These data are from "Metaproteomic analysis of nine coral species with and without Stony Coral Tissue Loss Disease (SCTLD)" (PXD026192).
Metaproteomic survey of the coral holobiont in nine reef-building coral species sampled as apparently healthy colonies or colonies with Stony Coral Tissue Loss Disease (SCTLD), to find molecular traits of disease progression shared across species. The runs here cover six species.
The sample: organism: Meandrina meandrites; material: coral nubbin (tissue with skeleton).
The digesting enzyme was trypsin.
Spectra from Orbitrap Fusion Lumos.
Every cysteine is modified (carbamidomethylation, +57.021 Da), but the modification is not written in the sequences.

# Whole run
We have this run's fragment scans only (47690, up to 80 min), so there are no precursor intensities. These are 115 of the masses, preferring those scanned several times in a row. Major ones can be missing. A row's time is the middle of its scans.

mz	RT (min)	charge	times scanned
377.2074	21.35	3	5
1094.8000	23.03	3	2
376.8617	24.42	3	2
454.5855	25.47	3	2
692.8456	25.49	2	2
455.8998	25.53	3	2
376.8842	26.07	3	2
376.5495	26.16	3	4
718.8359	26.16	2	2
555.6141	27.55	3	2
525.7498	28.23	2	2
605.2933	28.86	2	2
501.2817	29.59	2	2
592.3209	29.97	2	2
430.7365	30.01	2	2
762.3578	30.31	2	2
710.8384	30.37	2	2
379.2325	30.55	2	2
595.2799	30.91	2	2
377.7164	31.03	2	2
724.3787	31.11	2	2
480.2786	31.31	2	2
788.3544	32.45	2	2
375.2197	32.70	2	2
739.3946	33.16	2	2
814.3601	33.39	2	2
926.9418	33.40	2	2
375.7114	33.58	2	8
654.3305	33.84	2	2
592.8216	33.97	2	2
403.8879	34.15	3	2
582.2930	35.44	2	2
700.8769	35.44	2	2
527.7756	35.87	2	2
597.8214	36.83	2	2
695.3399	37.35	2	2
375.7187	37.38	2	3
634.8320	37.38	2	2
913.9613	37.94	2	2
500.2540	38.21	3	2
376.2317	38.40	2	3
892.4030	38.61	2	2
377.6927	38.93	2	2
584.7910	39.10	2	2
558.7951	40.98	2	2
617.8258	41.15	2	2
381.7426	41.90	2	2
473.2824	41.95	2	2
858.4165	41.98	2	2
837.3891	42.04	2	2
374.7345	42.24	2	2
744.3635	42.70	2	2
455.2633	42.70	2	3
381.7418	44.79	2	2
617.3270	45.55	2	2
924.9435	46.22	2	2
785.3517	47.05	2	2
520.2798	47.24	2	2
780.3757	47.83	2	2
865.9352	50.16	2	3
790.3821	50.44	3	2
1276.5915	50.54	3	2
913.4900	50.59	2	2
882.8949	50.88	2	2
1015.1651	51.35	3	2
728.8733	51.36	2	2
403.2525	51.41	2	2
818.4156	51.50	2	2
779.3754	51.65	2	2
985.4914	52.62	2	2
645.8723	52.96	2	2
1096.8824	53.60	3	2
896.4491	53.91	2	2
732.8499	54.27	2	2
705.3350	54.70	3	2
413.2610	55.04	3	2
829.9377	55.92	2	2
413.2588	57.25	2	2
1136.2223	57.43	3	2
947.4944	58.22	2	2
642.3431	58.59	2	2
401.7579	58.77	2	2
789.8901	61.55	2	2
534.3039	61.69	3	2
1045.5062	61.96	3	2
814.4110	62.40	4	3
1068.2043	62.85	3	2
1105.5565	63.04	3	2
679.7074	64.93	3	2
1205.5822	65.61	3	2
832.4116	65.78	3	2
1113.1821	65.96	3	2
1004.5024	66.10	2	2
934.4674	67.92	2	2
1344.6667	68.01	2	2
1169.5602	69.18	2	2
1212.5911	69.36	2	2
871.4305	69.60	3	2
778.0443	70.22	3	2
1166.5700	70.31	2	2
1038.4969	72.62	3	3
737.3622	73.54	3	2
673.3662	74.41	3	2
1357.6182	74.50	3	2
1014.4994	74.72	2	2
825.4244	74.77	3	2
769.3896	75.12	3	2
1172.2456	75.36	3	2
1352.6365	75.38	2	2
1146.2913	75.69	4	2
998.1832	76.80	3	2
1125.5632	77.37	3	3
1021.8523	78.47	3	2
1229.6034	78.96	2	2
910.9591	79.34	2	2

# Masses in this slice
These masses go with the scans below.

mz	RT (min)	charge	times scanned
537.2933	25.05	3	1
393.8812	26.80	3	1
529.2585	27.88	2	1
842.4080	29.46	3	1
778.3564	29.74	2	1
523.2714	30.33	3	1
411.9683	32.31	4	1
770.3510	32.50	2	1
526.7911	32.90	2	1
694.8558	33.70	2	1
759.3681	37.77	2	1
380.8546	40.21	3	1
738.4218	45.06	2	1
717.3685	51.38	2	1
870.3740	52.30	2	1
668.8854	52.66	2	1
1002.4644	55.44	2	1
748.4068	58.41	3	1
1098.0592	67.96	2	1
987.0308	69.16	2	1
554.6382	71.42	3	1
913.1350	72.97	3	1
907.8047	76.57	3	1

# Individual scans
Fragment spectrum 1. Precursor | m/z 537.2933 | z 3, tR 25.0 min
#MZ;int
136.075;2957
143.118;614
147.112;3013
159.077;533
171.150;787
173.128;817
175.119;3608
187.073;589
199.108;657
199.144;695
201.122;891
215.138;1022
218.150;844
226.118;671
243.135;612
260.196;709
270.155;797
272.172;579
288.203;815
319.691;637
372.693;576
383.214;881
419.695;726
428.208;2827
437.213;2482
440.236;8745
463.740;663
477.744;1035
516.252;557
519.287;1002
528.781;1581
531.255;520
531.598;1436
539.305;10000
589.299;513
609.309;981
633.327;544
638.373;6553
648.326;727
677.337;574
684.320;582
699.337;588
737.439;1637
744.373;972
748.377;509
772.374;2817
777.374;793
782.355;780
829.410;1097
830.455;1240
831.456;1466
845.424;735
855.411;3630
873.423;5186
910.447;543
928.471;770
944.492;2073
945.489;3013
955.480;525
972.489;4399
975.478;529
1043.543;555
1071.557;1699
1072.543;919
What each peak is: 175.119 (y1); 383.214 (y3); 440.236 (y4); 539.305 (y5); 270.155 (y5++); 638.373 (y6); 319.691 (y6++); 737.439 (y7); 609.309 (b6); 772.374 (b7); 873.423 (b8); 437.213 (b8++); 972.489 (b9); 1071.557 (b10); 855.411 (b8-H2O); 428.208 (b8-H2O++); 477.744 (b9-H2O++); 744.373 (a7); 845.424 (a8); 944.492 (a9); 171.150 (internal VV-CO); 173.128 (internal TV-CO); 199.144 (internal VV); 201.122 (internal TV); 136.075 (imm(Y))
Leading candidate: NPRPSGYTVVVGAHR 99%
Probable second peptide in the scan: KFDELTPEESKER, 3+, precursor 536.60. Ions: 519.287 (y4); 633.327 (b5); 648.326 (y5); 777.374 (y6); 975.478 (y8)

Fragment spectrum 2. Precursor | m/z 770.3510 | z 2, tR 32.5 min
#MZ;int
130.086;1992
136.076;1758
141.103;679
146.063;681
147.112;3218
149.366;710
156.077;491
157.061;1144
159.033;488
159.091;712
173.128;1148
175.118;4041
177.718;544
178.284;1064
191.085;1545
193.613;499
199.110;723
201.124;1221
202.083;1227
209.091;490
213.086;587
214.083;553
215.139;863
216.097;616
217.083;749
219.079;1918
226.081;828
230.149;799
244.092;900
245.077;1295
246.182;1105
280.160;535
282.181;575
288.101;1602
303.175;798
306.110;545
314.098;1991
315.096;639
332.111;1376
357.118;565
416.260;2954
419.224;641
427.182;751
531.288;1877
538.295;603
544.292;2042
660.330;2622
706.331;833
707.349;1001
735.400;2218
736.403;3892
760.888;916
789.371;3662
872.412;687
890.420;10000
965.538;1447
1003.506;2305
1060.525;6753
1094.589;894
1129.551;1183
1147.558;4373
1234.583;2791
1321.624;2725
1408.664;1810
What each peak is: 175.118 (y1); 303.175 (y2); 416.260 (y3); 531.288 (y4); 660.330 (y5); 789.371 (y6); 890.420 (y7); 1003.506 (y8); 1060.525 (y9); 1147.558 (y10); 1234.583 (y11); 1321.624 (y12); 1408.664 (y13); 219.079 (b2); 306.110 (b3); 872.412 (y7-H2O); 1129.551 (y10-H2O); 288.101 (b3-H2O); 191.085 (a2); 215.139 (internal LT); 217.083 (internal ED-CO); 245.077 (internal ED)
Leading candidate: MSSSSGLTEEDLQR 99%

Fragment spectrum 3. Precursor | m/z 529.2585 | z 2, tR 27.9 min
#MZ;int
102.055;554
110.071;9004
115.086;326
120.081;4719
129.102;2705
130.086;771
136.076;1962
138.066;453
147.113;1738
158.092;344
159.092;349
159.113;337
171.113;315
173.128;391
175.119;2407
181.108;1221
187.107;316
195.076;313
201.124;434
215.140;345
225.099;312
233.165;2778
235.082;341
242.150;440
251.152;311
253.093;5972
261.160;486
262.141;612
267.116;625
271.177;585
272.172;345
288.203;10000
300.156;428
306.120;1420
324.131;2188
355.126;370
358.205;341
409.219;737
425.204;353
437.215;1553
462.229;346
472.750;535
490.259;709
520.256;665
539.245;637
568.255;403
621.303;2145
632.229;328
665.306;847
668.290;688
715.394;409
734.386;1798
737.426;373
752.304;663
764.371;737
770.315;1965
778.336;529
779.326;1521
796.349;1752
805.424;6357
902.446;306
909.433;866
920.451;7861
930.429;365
What each peak is: 175.119 (y1); 288.203 (y2); 490.259 (y4); 621.303 (y5); 734.386 (y6); 805.424 (y7); 920.451 (y8); 253.093 (b2); 324.131 (b3); 437.215 (b4); 568.255 (b5); 770.315 (b7); 158.092 (y1-NH3); 271.177 (y2-NH3); 902.446 (y8-H2O); 235.082 (b2-H2O); 306.120 (b3-H2O); 752.304 (b7-H2O); 225.099 (a2); 409.219 (a4); 520.256 (prec-H2O++); 300.156 (internal DAI); 110.071 (imm(H))
Leading candidate: HDAIMSDLR 99%

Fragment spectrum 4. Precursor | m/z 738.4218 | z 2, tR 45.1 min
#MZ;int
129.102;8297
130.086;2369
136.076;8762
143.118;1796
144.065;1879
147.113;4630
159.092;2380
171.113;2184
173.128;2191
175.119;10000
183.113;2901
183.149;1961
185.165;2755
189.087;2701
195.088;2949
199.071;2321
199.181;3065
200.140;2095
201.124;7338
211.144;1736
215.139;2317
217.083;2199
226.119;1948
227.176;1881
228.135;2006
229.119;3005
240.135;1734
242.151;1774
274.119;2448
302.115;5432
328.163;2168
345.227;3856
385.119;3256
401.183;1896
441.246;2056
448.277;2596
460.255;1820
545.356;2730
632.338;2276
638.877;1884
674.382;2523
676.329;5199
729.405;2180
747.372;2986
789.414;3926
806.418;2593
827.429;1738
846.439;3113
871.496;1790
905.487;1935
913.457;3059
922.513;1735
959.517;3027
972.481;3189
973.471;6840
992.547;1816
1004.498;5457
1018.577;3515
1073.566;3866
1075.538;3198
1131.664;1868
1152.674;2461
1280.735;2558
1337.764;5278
What each peak is: 175.119 (y1); 545.356 (y4); 922.513 (y7); 638.877 (y11++); 674.382 (y12++); 328.163 (b5); 441.246 (b6); 806.418 (y6-NH3); 905.487 (y7-NH3); 1018.577 (y8-NH3); 1131.664 (y9-NH3); 729.405 (prec-H2O++); 242.151 (internal GAL); 136.076 (imm(Y))
Leading candidate: GAAGALLVYDITRR 95%

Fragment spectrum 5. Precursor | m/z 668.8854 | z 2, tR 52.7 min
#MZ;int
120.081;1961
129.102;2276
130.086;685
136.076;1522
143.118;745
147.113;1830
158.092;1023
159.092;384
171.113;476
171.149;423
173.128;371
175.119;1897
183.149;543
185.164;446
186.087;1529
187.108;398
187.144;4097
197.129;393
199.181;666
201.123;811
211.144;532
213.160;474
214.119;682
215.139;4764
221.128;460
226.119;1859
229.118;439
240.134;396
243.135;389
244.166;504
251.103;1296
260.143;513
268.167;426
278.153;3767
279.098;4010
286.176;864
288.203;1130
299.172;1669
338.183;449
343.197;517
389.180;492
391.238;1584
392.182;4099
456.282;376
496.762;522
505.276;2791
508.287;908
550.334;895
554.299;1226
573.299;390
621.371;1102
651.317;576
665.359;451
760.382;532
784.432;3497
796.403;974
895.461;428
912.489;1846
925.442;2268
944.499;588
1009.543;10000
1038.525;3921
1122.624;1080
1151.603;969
What each peak is: 175.119 (y1); 338.183 (y2); 508.287 (y4); 621.371 (y5); 784.432 (y6); 912.489 (y7); 1009.543 (y8); 505.276 (y8++); 1122.624 (y9); 215.139 (b2); 158.092 (y1-NH3); 895.461 (y7-NH3); 496.762 (y8-NH3++); 197.129 (b2-H2O); 187.144 (a2); 143.118 (internal AV-CO); 171.113 (internal AV); 183.149 (internal LP-CO); 211.144 (internal LP); 226.119 (internal PQ); 389.180 (internal PQY); 573.299 (internal PQYLA); 136.076 (imm(Y))
Leading candidate: TLLPQYLAVYR 99%

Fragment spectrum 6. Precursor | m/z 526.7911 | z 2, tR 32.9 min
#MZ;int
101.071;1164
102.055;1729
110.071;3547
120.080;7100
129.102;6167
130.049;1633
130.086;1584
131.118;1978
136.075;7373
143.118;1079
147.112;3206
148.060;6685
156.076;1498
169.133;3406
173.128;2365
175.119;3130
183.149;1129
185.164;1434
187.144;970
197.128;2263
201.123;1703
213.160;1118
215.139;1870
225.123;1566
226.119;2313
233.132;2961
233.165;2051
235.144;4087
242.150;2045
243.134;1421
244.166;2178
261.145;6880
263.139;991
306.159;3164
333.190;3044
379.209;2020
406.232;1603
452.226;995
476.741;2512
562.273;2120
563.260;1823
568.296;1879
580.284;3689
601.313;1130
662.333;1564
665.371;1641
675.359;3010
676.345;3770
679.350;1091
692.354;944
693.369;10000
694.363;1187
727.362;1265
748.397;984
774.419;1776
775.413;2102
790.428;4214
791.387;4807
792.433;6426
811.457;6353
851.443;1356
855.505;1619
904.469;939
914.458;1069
What each peak is: 148.060 (y1); 261.145 (y2); 242.150 (b2); 379.209 (b3); 580.284 (b5); 693.369 (b6); 792.433 (b7); 130.049 (y1-H2O); 243.134 (y2-H2O); 225.123 (b2-NH3); 562.273 (b5-H2O); 563.260 (b5-NH3); 675.359 (b6-H2O); 676.345 (b6-NH3); 775.413 (b7-NH3); 101.071 (a1); 665.371 (a6); 452.226 (internal IHSN); 102.055 (imm(E)); 110.071 (imm(H))
Leading candidate: QIHSNIVLE 95%

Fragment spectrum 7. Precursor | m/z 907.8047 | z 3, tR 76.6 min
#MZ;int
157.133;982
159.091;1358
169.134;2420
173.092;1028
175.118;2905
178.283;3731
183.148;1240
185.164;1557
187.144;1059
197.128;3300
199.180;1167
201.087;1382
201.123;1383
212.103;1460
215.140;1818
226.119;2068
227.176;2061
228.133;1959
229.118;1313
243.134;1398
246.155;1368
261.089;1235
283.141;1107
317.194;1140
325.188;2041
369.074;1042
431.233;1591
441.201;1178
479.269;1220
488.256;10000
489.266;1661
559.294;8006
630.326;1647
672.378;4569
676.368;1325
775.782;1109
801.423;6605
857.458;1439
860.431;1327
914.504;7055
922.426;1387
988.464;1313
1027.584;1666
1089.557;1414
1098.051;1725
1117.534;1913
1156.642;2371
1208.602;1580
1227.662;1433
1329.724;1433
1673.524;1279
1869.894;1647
What each peak is: 175.118 (y1); 246.155 (y2); 317.194 (y3); 431.233 (y4); 559.294 (y6); 672.378 (y7); 801.423 (y8); 914.504 (y9); 1027.584 (y10); 1156.642 (y11); 1227.662 (y12); 226.119 (b3); 325.188 (b4); 488.256 (b5); 857.458 (b9); 1117.534 (b11); 169.134 (internal PV-CO); 173.092 (internal TA); 187.144 (internal LT-CO); 197.128 (internal PV); 199.180 (internal IL-CO); 201.087 (internal AE); 215.140 (internal LT); 227.176 (internal IL); 243.134 (internal EI); 261.089 (internal ME); 630.326 (internal PVYQAA)
Leading candidate: GAPVYQAAVMEYLTAEILELAGNAAR 99%

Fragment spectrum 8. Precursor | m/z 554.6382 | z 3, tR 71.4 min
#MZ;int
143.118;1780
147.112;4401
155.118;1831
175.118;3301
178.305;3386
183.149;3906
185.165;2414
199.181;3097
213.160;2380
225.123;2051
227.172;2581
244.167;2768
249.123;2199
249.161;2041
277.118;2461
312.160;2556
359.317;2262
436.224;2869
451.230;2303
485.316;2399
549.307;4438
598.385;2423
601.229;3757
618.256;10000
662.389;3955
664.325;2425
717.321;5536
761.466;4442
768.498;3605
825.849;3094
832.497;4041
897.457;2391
What each peak is: 147.112 (y1); 436.224 (y4); 549.307 (y5); 662.389 (y6); 761.466 (y7); 832.497 (y8); 618.256 (b6); 717.321 (b7); 768.498 (y8-CH4SO); 601.229 (b6-NH3); 185.165 (internal VL-CO); 213.160 (internal VL)
Leading candidate: M(ox)GGLNEVLAVLLM(ox)AAK 99%

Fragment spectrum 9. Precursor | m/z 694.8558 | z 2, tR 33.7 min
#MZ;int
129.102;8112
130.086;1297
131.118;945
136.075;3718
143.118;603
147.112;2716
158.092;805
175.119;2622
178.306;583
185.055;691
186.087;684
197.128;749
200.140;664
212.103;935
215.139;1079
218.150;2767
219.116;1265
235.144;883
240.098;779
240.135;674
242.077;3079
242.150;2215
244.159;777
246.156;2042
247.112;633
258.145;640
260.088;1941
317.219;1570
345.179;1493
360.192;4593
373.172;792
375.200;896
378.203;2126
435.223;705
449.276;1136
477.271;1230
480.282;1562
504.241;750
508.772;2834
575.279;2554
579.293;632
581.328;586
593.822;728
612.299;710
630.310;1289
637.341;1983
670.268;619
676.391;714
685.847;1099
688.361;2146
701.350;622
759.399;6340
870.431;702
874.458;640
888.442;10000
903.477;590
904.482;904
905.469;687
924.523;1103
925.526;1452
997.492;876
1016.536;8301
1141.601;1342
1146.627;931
What each peak is: 175.119 (y1); 246.156 (y2); 375.200 (y3); 504.241 (y4); 575.279 (y5); 688.361 (y6); 759.399 (y7); 888.442 (y8); 1016.536 (y9); 508.772 (y9++); 593.822 (y11++); 637.341 (y12++); 260.088 (b3); 373.172 (b4); 630.310 (b6); 701.350 (b7); 158.092 (y1-NH3); 870.431 (y8-H2O); 185.055 (b2-H2O); 242.077 (b3-H2O); 612.299 (b6-H2O); 997.492 (b10-NH3); 345.179 (a4); 685.847 (prec-H2O++); 240.135 (internal KE-H2O); 258.145 (internal KE)
Leading candidate: DSGIKEALAEEAR 99%

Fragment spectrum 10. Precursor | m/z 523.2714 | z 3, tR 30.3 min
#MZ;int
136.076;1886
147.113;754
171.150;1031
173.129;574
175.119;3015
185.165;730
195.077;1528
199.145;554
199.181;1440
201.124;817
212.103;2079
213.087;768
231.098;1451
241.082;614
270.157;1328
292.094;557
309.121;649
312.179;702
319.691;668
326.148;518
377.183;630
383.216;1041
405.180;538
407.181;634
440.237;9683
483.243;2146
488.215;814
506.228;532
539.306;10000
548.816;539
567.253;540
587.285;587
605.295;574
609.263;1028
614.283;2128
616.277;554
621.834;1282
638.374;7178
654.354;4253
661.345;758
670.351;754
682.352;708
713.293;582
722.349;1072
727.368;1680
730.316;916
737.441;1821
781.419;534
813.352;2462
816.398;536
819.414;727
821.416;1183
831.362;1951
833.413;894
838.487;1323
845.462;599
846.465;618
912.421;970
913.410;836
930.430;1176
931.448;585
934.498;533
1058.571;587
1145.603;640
What each peak is: 175.119 (y1); 312.179 (y2); 383.216 (y3); 440.237 (y4); 539.306 (y5); 270.157 (y5++); 638.374 (y6); 319.691 (y6++); 737.441 (y7); 838.487 (y8); 1058.571 (y10); 1145.603 (y11); 621.834 (y12++); 212.103 (b2); 326.148 (b3); 567.253 (b6); 730.316 (b7); 831.362 (b8); 930.430 (b9); 195.077 (b2-NH3); 309.121 (b3-NH3); 713.293 (b7-NH3); 813.352 (b8-H2O); 912.421 (b9-H2O); 913.410 (b9-NH3); 171.150 (internal VV-CO); 173.129 (internal TV-CO); 199.145 (internal VV); 201.124 (internal TV); 405.180 (internal PSGY); 506.228 (internal PSGYT); 605.295 (internal PSGYTV); 616.277 (internal PNPSGY); 136.076 (imm(Y))
Leading candidate: NPNPSGYTVVVGAHR 95%

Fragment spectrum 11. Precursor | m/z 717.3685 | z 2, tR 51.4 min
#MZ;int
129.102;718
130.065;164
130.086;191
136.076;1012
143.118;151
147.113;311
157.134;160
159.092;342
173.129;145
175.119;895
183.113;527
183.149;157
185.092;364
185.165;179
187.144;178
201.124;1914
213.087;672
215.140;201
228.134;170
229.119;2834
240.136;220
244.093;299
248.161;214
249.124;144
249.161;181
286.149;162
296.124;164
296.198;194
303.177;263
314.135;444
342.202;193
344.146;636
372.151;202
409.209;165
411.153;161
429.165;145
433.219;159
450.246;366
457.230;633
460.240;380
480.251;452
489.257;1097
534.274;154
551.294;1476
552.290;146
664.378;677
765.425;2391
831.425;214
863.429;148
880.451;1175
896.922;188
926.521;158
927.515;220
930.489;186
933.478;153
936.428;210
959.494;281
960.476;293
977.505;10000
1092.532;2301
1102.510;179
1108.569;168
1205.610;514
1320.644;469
What each peak is: 175.119 (y1); 303.177 (y2); 450.246 (y3); 551.294 (y4); 664.378 (y5); 765.425 (y6); 880.451 (y7); 977.505 (y8); 489.257 (y8++); 1092.532 (y9); 1205.610 (y10); 1320.644 (y11); 229.119 (b2); 342.202 (b3); 457.230 (b4); 286.149 (y2-NH3); 433.219 (y3-NH3); 863.429 (y7-NH3); 959.494 (y8-H2O); 960.476 (y8-NH3); 480.251 (y8-H2O++); 201.124 (a2); 185.092 (internal DP-CO); 187.144 (internal TI-CO); 213.087 (internal DP); 215.140 (internal TI); 249.124 (internal TF); 296.124 (internal PDT-H2O); 314.135 (internal PDT); 344.146 (internal DID); 429.165 (internal DPDT)
Leading candidate: LDIDPDTITFQR 99%

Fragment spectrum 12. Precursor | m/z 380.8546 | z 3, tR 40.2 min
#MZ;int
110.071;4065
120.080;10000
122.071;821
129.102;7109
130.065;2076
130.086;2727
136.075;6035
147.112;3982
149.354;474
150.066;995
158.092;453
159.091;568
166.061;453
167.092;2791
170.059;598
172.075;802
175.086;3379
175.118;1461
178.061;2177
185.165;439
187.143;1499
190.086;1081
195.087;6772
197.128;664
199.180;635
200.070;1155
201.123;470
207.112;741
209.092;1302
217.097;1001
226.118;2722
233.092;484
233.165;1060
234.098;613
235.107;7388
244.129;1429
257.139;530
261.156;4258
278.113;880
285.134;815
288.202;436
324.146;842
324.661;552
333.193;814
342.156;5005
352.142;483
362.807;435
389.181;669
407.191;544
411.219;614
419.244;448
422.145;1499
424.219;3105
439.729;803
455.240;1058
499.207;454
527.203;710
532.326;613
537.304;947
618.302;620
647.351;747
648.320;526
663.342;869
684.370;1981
What each peak is: 147.112 (y1); 261.156 (y2); 424.219 (y3); 537.304 (y4); 684.370 (y5); 411.219 (y6++); 439.729 (y7++); 129.102 (y1-H2O); 130.086 (y1-NH3); 244.129 (y2-NH3); 407.191 (y3-NH3); 235.107 (a2); 167.092 (internal GH-CO); 195.087 (internal GH); 257.139 (internal HF-CO); 278.113 (internal YN); 285.134 (internal HF); 342.156 (internal FGH); 455.240 (internal GHFL); 110.071 (imm(H)); 120.080 (imm(F)); 136.075 (imm(Y))
Leading candidate: DFGHFLYNK 99%

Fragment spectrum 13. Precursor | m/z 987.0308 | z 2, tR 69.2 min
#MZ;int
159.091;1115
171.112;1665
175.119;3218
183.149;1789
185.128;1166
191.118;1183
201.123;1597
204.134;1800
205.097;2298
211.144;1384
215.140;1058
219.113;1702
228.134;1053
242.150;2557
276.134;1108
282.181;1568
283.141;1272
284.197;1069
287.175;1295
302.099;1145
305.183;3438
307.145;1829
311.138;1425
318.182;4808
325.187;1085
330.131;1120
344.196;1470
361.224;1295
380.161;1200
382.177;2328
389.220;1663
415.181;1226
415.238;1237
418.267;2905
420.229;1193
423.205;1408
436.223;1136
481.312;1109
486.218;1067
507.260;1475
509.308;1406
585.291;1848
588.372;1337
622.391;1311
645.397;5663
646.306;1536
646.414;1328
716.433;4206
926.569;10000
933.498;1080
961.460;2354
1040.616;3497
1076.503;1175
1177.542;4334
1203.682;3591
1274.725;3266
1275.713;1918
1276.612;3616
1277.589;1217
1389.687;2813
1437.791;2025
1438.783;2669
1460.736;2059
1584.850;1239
What each peak is: 204.134 (y2); 305.183 (y3); 418.267 (y4); 588.372 (y6); 645.397 (y7); 716.433 (y8); 926.569 (y10); 1040.616 (y11); 1203.682 (y12); 1274.725 (y13); 1437.791 (y14); 1584.850 (y15); 205.097 (b2); 318.182 (b3); 389.220 (b4); 287.175 (y3-H2O); 361.224 (a4); 171.112 (internal GI); 183.149 (internal PL-CO); 185.128 (internal IA); 191.118 (internal AF-CO); 211.144 (internal PL); 215.140 (internal LT); 219.113 (internal AF); 228.134 (internal GGL); 242.150 (internal GIA); 282.181 (internal PLA); 284.197 (internal GLL); 311.138 (internal FY); 325.187 (internal NPL); 382.177 (internal AFY); 509.308 (internal PLAGGL); 1438.783 (y14 isotope)
Leading candidate: FGIAFYAYNPLAGGLLTGK 99%

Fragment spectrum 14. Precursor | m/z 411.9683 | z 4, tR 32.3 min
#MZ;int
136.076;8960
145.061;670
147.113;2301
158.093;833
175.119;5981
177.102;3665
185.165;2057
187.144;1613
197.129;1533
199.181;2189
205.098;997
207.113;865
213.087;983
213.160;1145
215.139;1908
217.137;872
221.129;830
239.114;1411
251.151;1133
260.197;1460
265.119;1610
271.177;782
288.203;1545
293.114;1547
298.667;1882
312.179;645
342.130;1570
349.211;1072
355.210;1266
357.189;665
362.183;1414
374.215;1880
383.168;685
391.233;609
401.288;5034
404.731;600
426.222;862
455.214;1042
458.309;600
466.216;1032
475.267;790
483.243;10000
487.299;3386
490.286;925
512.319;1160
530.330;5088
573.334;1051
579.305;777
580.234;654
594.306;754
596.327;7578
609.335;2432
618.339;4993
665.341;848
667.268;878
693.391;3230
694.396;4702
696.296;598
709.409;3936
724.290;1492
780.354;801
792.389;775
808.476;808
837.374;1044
What each peak is: 175.119 (y1); 312.179 (y2); 426.222 (y3); 483.243 (y4); 596.327 (y5); 298.667 (y5++); 709.409 (y6); 355.210 (y6++); 808.476 (y7); 145.061 (b2); 383.168 (b4); 724.290 (b7); 837.374 (b8); 158.093 (y1-NH3); 466.216 (y4-NH3); 579.305 (y5-NH3); 696.296 (a7); 342.130 (internal PDE); 455.214 (internal PDEL)
Leading candidate: GSTHPDELVLLGNHR 99%

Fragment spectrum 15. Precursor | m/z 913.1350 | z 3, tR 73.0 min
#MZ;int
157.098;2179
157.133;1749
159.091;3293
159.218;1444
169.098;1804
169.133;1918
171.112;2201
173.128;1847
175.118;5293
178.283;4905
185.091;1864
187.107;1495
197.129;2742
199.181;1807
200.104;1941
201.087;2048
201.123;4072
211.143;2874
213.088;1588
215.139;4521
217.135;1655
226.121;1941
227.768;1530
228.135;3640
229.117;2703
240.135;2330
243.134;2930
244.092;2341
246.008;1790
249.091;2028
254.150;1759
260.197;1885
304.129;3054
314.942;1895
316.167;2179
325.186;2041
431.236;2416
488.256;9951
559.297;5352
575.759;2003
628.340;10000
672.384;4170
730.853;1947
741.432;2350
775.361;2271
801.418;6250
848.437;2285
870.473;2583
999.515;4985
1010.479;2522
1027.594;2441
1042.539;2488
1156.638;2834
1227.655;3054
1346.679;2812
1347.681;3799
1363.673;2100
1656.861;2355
Relative to scan 7, this peptide measures about 15.99 Da heavier. Shared peaks include scan 7's y1, y4, y6, y7, y8, y10, y11 and y12.
What each peak is: 175.118 (y1); 431.236 (y4); 559.297 (y6); 672.384 (y7); 801.418 (y8); 1027.594 (y10); 1156.638 (y11); 1227.655 (y12); 226.121 (b3); 325.186 (b4); 488.256 (b5)
Leading candidate: GAPVYQAAVM(ox)EYLTAEILELAGNAAR 90%

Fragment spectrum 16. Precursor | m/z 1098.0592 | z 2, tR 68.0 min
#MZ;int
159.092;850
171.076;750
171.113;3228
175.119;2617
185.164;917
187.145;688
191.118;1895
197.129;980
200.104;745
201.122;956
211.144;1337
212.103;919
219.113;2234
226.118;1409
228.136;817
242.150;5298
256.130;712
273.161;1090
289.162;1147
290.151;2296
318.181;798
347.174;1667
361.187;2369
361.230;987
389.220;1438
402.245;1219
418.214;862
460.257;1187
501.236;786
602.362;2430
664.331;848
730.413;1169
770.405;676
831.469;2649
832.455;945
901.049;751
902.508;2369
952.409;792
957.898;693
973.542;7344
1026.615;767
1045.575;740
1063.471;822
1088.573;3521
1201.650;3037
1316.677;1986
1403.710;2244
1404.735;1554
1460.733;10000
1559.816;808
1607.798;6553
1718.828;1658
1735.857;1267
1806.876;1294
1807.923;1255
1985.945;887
What each peak is: 175.119 (y1); 289.162 (y2); 402.245 (y3); 602.362 (y5); 730.413 (y6); 831.469 (y7); 902.508 (y8); 973.542 (y9); 1088.573 (y10); 1201.650 (y11); 1316.677 (y12); 1403.710 (y13); 1460.733 (y14); 1607.798 (y15); 1735.857 (y16); 171.113 (b2); 242.150 (b3); 389.220 (b4); 460.257 (b5); 1718.828 (y16-NH3); 191.118 (internal AF-CO); 200.104 (internal AQ); 201.122 (internal SL); 219.113 (internal AF); 228.136 (internal LN); 290.151 (internal AAF); 361.187 (internal AAFA)
Leading candidate: VAAFAQFGSDLDAATQSLLNR 99%

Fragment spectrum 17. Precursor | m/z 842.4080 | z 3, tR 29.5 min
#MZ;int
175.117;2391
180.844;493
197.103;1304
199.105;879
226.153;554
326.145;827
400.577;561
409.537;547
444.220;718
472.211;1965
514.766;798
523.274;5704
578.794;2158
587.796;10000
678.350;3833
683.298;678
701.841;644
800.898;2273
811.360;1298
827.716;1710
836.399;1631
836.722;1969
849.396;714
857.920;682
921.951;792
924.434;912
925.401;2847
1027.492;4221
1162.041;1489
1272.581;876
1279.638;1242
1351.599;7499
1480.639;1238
What each peak is: 175.117 (y1); 678.350 (y6); 523.274 (y9++); 587.796 (y10++); 701.841 (y12++); 800.898 (y14++); 857.920 (y15++); 921.951 (y16++); 1027.492 (y18++); 472.211 (b4); 683.298 (b6); 811.360 (b7); 925.401 (b8); 1351.599 (b12); 1480.639 (b13); 924.434 (b16++); 514.766 (y9-NH3++); 578.794 (y10-H2O++); 1272.581 (y11-NH3); 849.396 (y15-NH3++); 197.103 (b2-NH3); 326.145 (b3-NH3); 836.399 (prec-H2O+++); 836.722 (prec-NH3+++); 199.105 (internal PT)
Leading candidate: GRD(me)EPNQNPTLDEPNRPATSFR 25% or GR(me)DEPNQNPTLDEPNRPATSFR 5% or GRDE(me)PNQNPTLDEPNRPATSFR 5%
The fragments leave the site open.

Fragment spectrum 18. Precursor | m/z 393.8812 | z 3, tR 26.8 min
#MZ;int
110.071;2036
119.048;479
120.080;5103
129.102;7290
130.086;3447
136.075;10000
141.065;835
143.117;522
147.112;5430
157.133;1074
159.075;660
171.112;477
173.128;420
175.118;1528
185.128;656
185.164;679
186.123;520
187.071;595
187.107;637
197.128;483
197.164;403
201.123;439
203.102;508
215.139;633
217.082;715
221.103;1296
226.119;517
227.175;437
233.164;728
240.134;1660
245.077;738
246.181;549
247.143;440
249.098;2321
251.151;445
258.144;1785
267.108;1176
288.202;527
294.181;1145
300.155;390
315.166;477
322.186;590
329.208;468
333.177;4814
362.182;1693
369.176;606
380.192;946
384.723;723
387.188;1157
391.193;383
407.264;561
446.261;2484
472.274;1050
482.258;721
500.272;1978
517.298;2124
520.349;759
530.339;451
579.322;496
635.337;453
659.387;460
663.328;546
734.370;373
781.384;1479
What each peak is: 147.112 (y1); 333.177 (y3); 446.261 (y4); 517.298 (y5); 258.144 (b2); 387.188 (b3); 500.272 (b4); 663.328 (b5); 734.370 (b6); 129.102 (y1-H2O); 130.086 (y1-NH3); 315.166 (y3-H2O); 240.134 (b2-H2O); 369.176 (b3-H2O); 482.258 (b4-H2O); 472.274 (a4); 635.337 (a5); 143.117 (internal IG-CO); 157.133 (internal AI-CO); 159.075 (internal GE-CO); 171.112 (internal IG); 185.128 (internal AI); 187.071 (internal GE); 300.155 (internal IGE); 136.075 (imm(Y))
Leading candidate: KEEIYAIGEK 99%

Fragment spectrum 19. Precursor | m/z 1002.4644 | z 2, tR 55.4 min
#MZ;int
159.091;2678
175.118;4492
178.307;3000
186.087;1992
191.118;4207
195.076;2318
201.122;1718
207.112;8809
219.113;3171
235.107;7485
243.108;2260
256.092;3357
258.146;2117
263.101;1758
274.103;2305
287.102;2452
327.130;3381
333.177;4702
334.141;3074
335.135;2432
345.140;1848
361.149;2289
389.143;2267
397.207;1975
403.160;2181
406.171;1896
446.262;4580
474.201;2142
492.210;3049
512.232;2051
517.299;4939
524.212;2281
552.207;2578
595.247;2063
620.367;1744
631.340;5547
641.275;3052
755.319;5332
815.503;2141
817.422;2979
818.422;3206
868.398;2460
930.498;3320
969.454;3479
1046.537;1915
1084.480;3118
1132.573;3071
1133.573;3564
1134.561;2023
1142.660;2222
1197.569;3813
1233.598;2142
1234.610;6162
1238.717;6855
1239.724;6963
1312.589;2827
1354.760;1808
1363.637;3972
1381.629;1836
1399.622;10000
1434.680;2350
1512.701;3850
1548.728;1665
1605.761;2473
What each peak is: no assignments
Leading candidate: not identified

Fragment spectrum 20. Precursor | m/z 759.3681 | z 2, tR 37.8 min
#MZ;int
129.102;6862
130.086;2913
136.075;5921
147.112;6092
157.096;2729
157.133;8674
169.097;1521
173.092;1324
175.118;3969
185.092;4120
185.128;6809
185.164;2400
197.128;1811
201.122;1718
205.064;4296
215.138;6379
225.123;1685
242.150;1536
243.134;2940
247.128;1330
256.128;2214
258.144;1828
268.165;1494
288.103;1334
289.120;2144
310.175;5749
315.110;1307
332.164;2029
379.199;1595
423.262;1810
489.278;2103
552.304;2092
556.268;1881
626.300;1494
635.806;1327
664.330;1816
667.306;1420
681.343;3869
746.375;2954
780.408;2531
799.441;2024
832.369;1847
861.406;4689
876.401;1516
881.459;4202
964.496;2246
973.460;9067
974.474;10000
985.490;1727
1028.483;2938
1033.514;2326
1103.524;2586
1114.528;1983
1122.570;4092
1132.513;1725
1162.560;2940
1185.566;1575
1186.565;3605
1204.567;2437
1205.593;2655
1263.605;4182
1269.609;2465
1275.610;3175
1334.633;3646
What each peak is: 147.112 (y1); 310.175 (y2); 423.262 (y3); 552.304 (y4); 681.343 (y5); 780.408 (y6); 881.459 (y7); 1028.483 (y8); 1186.565 (y10); 667.306 (y11++); 185.128 (b2); 332.164 (b3); 129.102 (y1-H2O); 130.086 (y1-NH3); 964.496 (y8-CH4SO); 556.268 (y9-H2O++); 1122.570 (y10-CH4SO); 268.165 (b3-CH4SO); 157.133 (a2); 136.075 (imm(Y))
Leading candidate: AIM(ox)GTM(ox)TVEEIYK 99%

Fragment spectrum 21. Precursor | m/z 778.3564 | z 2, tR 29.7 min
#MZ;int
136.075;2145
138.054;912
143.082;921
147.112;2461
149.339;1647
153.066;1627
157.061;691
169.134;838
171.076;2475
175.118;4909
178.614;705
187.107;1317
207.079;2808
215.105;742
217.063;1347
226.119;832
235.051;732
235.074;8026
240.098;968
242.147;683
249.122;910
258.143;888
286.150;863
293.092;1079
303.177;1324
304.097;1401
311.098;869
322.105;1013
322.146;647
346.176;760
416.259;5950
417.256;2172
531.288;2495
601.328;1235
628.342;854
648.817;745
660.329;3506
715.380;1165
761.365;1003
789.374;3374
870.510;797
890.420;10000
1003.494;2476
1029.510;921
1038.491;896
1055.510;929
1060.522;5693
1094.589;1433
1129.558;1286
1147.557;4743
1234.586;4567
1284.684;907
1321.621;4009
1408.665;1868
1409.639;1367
Against scan 2, this peptide measures about 16.01 Da heavier. Shared peaks include that scan's y6, y7, y8, y9, y10, y11, y12 and y13.
What each peak is: 175.118 (y1); 303.177 (y2); 416.259 (y3); 531.288 (y4); 660.329 (y5); 789.374 (y6); 890.420 (y7); 1003.494 (y8); 1060.522 (y9); 1147.557 (y10); 1234.586 (y11); 1321.621 (y12); 1408.665 (y13); 235.074 (b2); 322.105 (b3); 286.150 (y2-NH3); 171.076 (b2-CH4SO); 217.063 (b2-H2O); 304.097 (b3-H2O); 207.079 (a2); 242.147 (internal LQ); 258.143 (internal SGL)
Leading candidate: M(ox)SSSSGLTEEDLQR 90%

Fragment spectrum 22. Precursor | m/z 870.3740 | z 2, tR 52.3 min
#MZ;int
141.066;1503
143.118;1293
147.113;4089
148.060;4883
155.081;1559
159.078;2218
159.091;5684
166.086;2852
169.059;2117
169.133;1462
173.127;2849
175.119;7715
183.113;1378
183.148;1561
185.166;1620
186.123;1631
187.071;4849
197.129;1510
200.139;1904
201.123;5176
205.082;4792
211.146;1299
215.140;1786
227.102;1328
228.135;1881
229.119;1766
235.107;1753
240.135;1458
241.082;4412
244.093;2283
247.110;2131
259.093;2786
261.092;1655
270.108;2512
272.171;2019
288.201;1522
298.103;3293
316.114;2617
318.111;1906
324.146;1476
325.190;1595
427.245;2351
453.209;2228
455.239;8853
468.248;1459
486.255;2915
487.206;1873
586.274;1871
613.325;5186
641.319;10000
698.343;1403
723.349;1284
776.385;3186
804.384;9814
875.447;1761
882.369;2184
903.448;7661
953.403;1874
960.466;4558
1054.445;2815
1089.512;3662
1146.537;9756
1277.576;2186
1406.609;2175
What each peak is: 148.060 (y1); 205.082 (y2); 455.239 (b4); 641.319 (b5); 804.384 (b6); 903.448 (b7); 960.466 (b8); 1089.512 (b9); 1146.537 (b10); 1277.576 (b11); 1406.609 (b12); 187.071 (y2-H2O); 316.114 (y3-H2O); 427.245 (a4); 613.325 (a5); 776.385 (a6); 241.082 (internal EE-H2O); 244.093 (internal GEG); 259.093 (internal EE); 261.092 (internal ME); 318.111 (internal EGM); 324.146 (internal HW); 487.206 (internal HWY); 586.274 (internal VHWY); 159.091 (imm(W))
Leading candidate: AFVHWYVGEGMEEGE 99%

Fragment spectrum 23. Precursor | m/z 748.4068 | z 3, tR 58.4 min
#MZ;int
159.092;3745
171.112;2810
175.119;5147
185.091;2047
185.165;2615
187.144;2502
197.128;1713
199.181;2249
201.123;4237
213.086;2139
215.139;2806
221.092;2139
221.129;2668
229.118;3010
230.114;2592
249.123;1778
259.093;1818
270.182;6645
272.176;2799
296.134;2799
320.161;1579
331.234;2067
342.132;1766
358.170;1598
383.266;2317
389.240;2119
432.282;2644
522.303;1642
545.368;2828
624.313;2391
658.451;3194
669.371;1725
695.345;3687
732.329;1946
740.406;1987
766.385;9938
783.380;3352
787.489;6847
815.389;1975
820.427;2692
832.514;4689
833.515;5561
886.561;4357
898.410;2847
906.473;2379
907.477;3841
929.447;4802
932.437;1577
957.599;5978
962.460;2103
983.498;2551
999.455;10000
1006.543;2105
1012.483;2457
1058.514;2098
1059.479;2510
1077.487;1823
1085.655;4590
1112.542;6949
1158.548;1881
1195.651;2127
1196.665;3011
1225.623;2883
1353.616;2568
What each peak is: 331.234 (y3); 432.282 (y4); 545.368 (y5); 658.451 (y6); 787.489 (y7); 886.561 (y8); 957.599 (y9); 1085.655 (y10); 296.134 (b3); 624.313 (b6); 695.345 (b7); 766.385 (b8); 929.447 (b9); 1158.548 (b11); 906.473 (b17++); 1012.483 (b10-H2O); 983.498 (b19-H2O++); 358.170 (internal TQQ)
Leading candidate: TGHLSQAAYTQQAVEILTALK 99%

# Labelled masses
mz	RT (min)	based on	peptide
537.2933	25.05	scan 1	NPRPSGYTVVVGAHR
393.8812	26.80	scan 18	KEEIYAIGEK
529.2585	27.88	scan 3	HDAIMSDLR
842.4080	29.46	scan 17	GRD(me)EPNQNPTLDEPNRPATSFR (only a guess)
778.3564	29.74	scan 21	M(ox)SSSSGLTEEDLQR
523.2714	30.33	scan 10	NPNPSGYTVVVGAHR
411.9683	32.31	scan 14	GSTHPDELVLLGNHR
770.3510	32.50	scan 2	MSSSSGLTEEDLQR
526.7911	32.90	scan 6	QIHSNIVLE
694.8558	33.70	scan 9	DSGIKEALAEEAR
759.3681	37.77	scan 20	AIM(ox)GTM(ox)TVEEIYK
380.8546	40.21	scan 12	DFGHFLYNK
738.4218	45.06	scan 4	GAAGALLVYDITRR
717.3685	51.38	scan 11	LDIDPDTITFQR
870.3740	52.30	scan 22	AFVHWYVGEGMEEGE
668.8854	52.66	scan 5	TLLPQYLAVYR
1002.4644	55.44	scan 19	not assigned
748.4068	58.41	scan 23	TGHLSQAAYTQQAVEILTALK
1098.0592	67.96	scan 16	VAAFAQFGSDLDAATQSLLNR
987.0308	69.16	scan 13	FGIAFYAYNPLAGGLLTGK
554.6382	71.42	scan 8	M(ox)GGLNEVLAVLLM(ox)AAK
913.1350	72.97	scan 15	GAPVYQAAVM(ox)EYLTAEILELAGNAAR
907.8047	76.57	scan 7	GAPVYQAAVMEYLTAEILELAGNAAR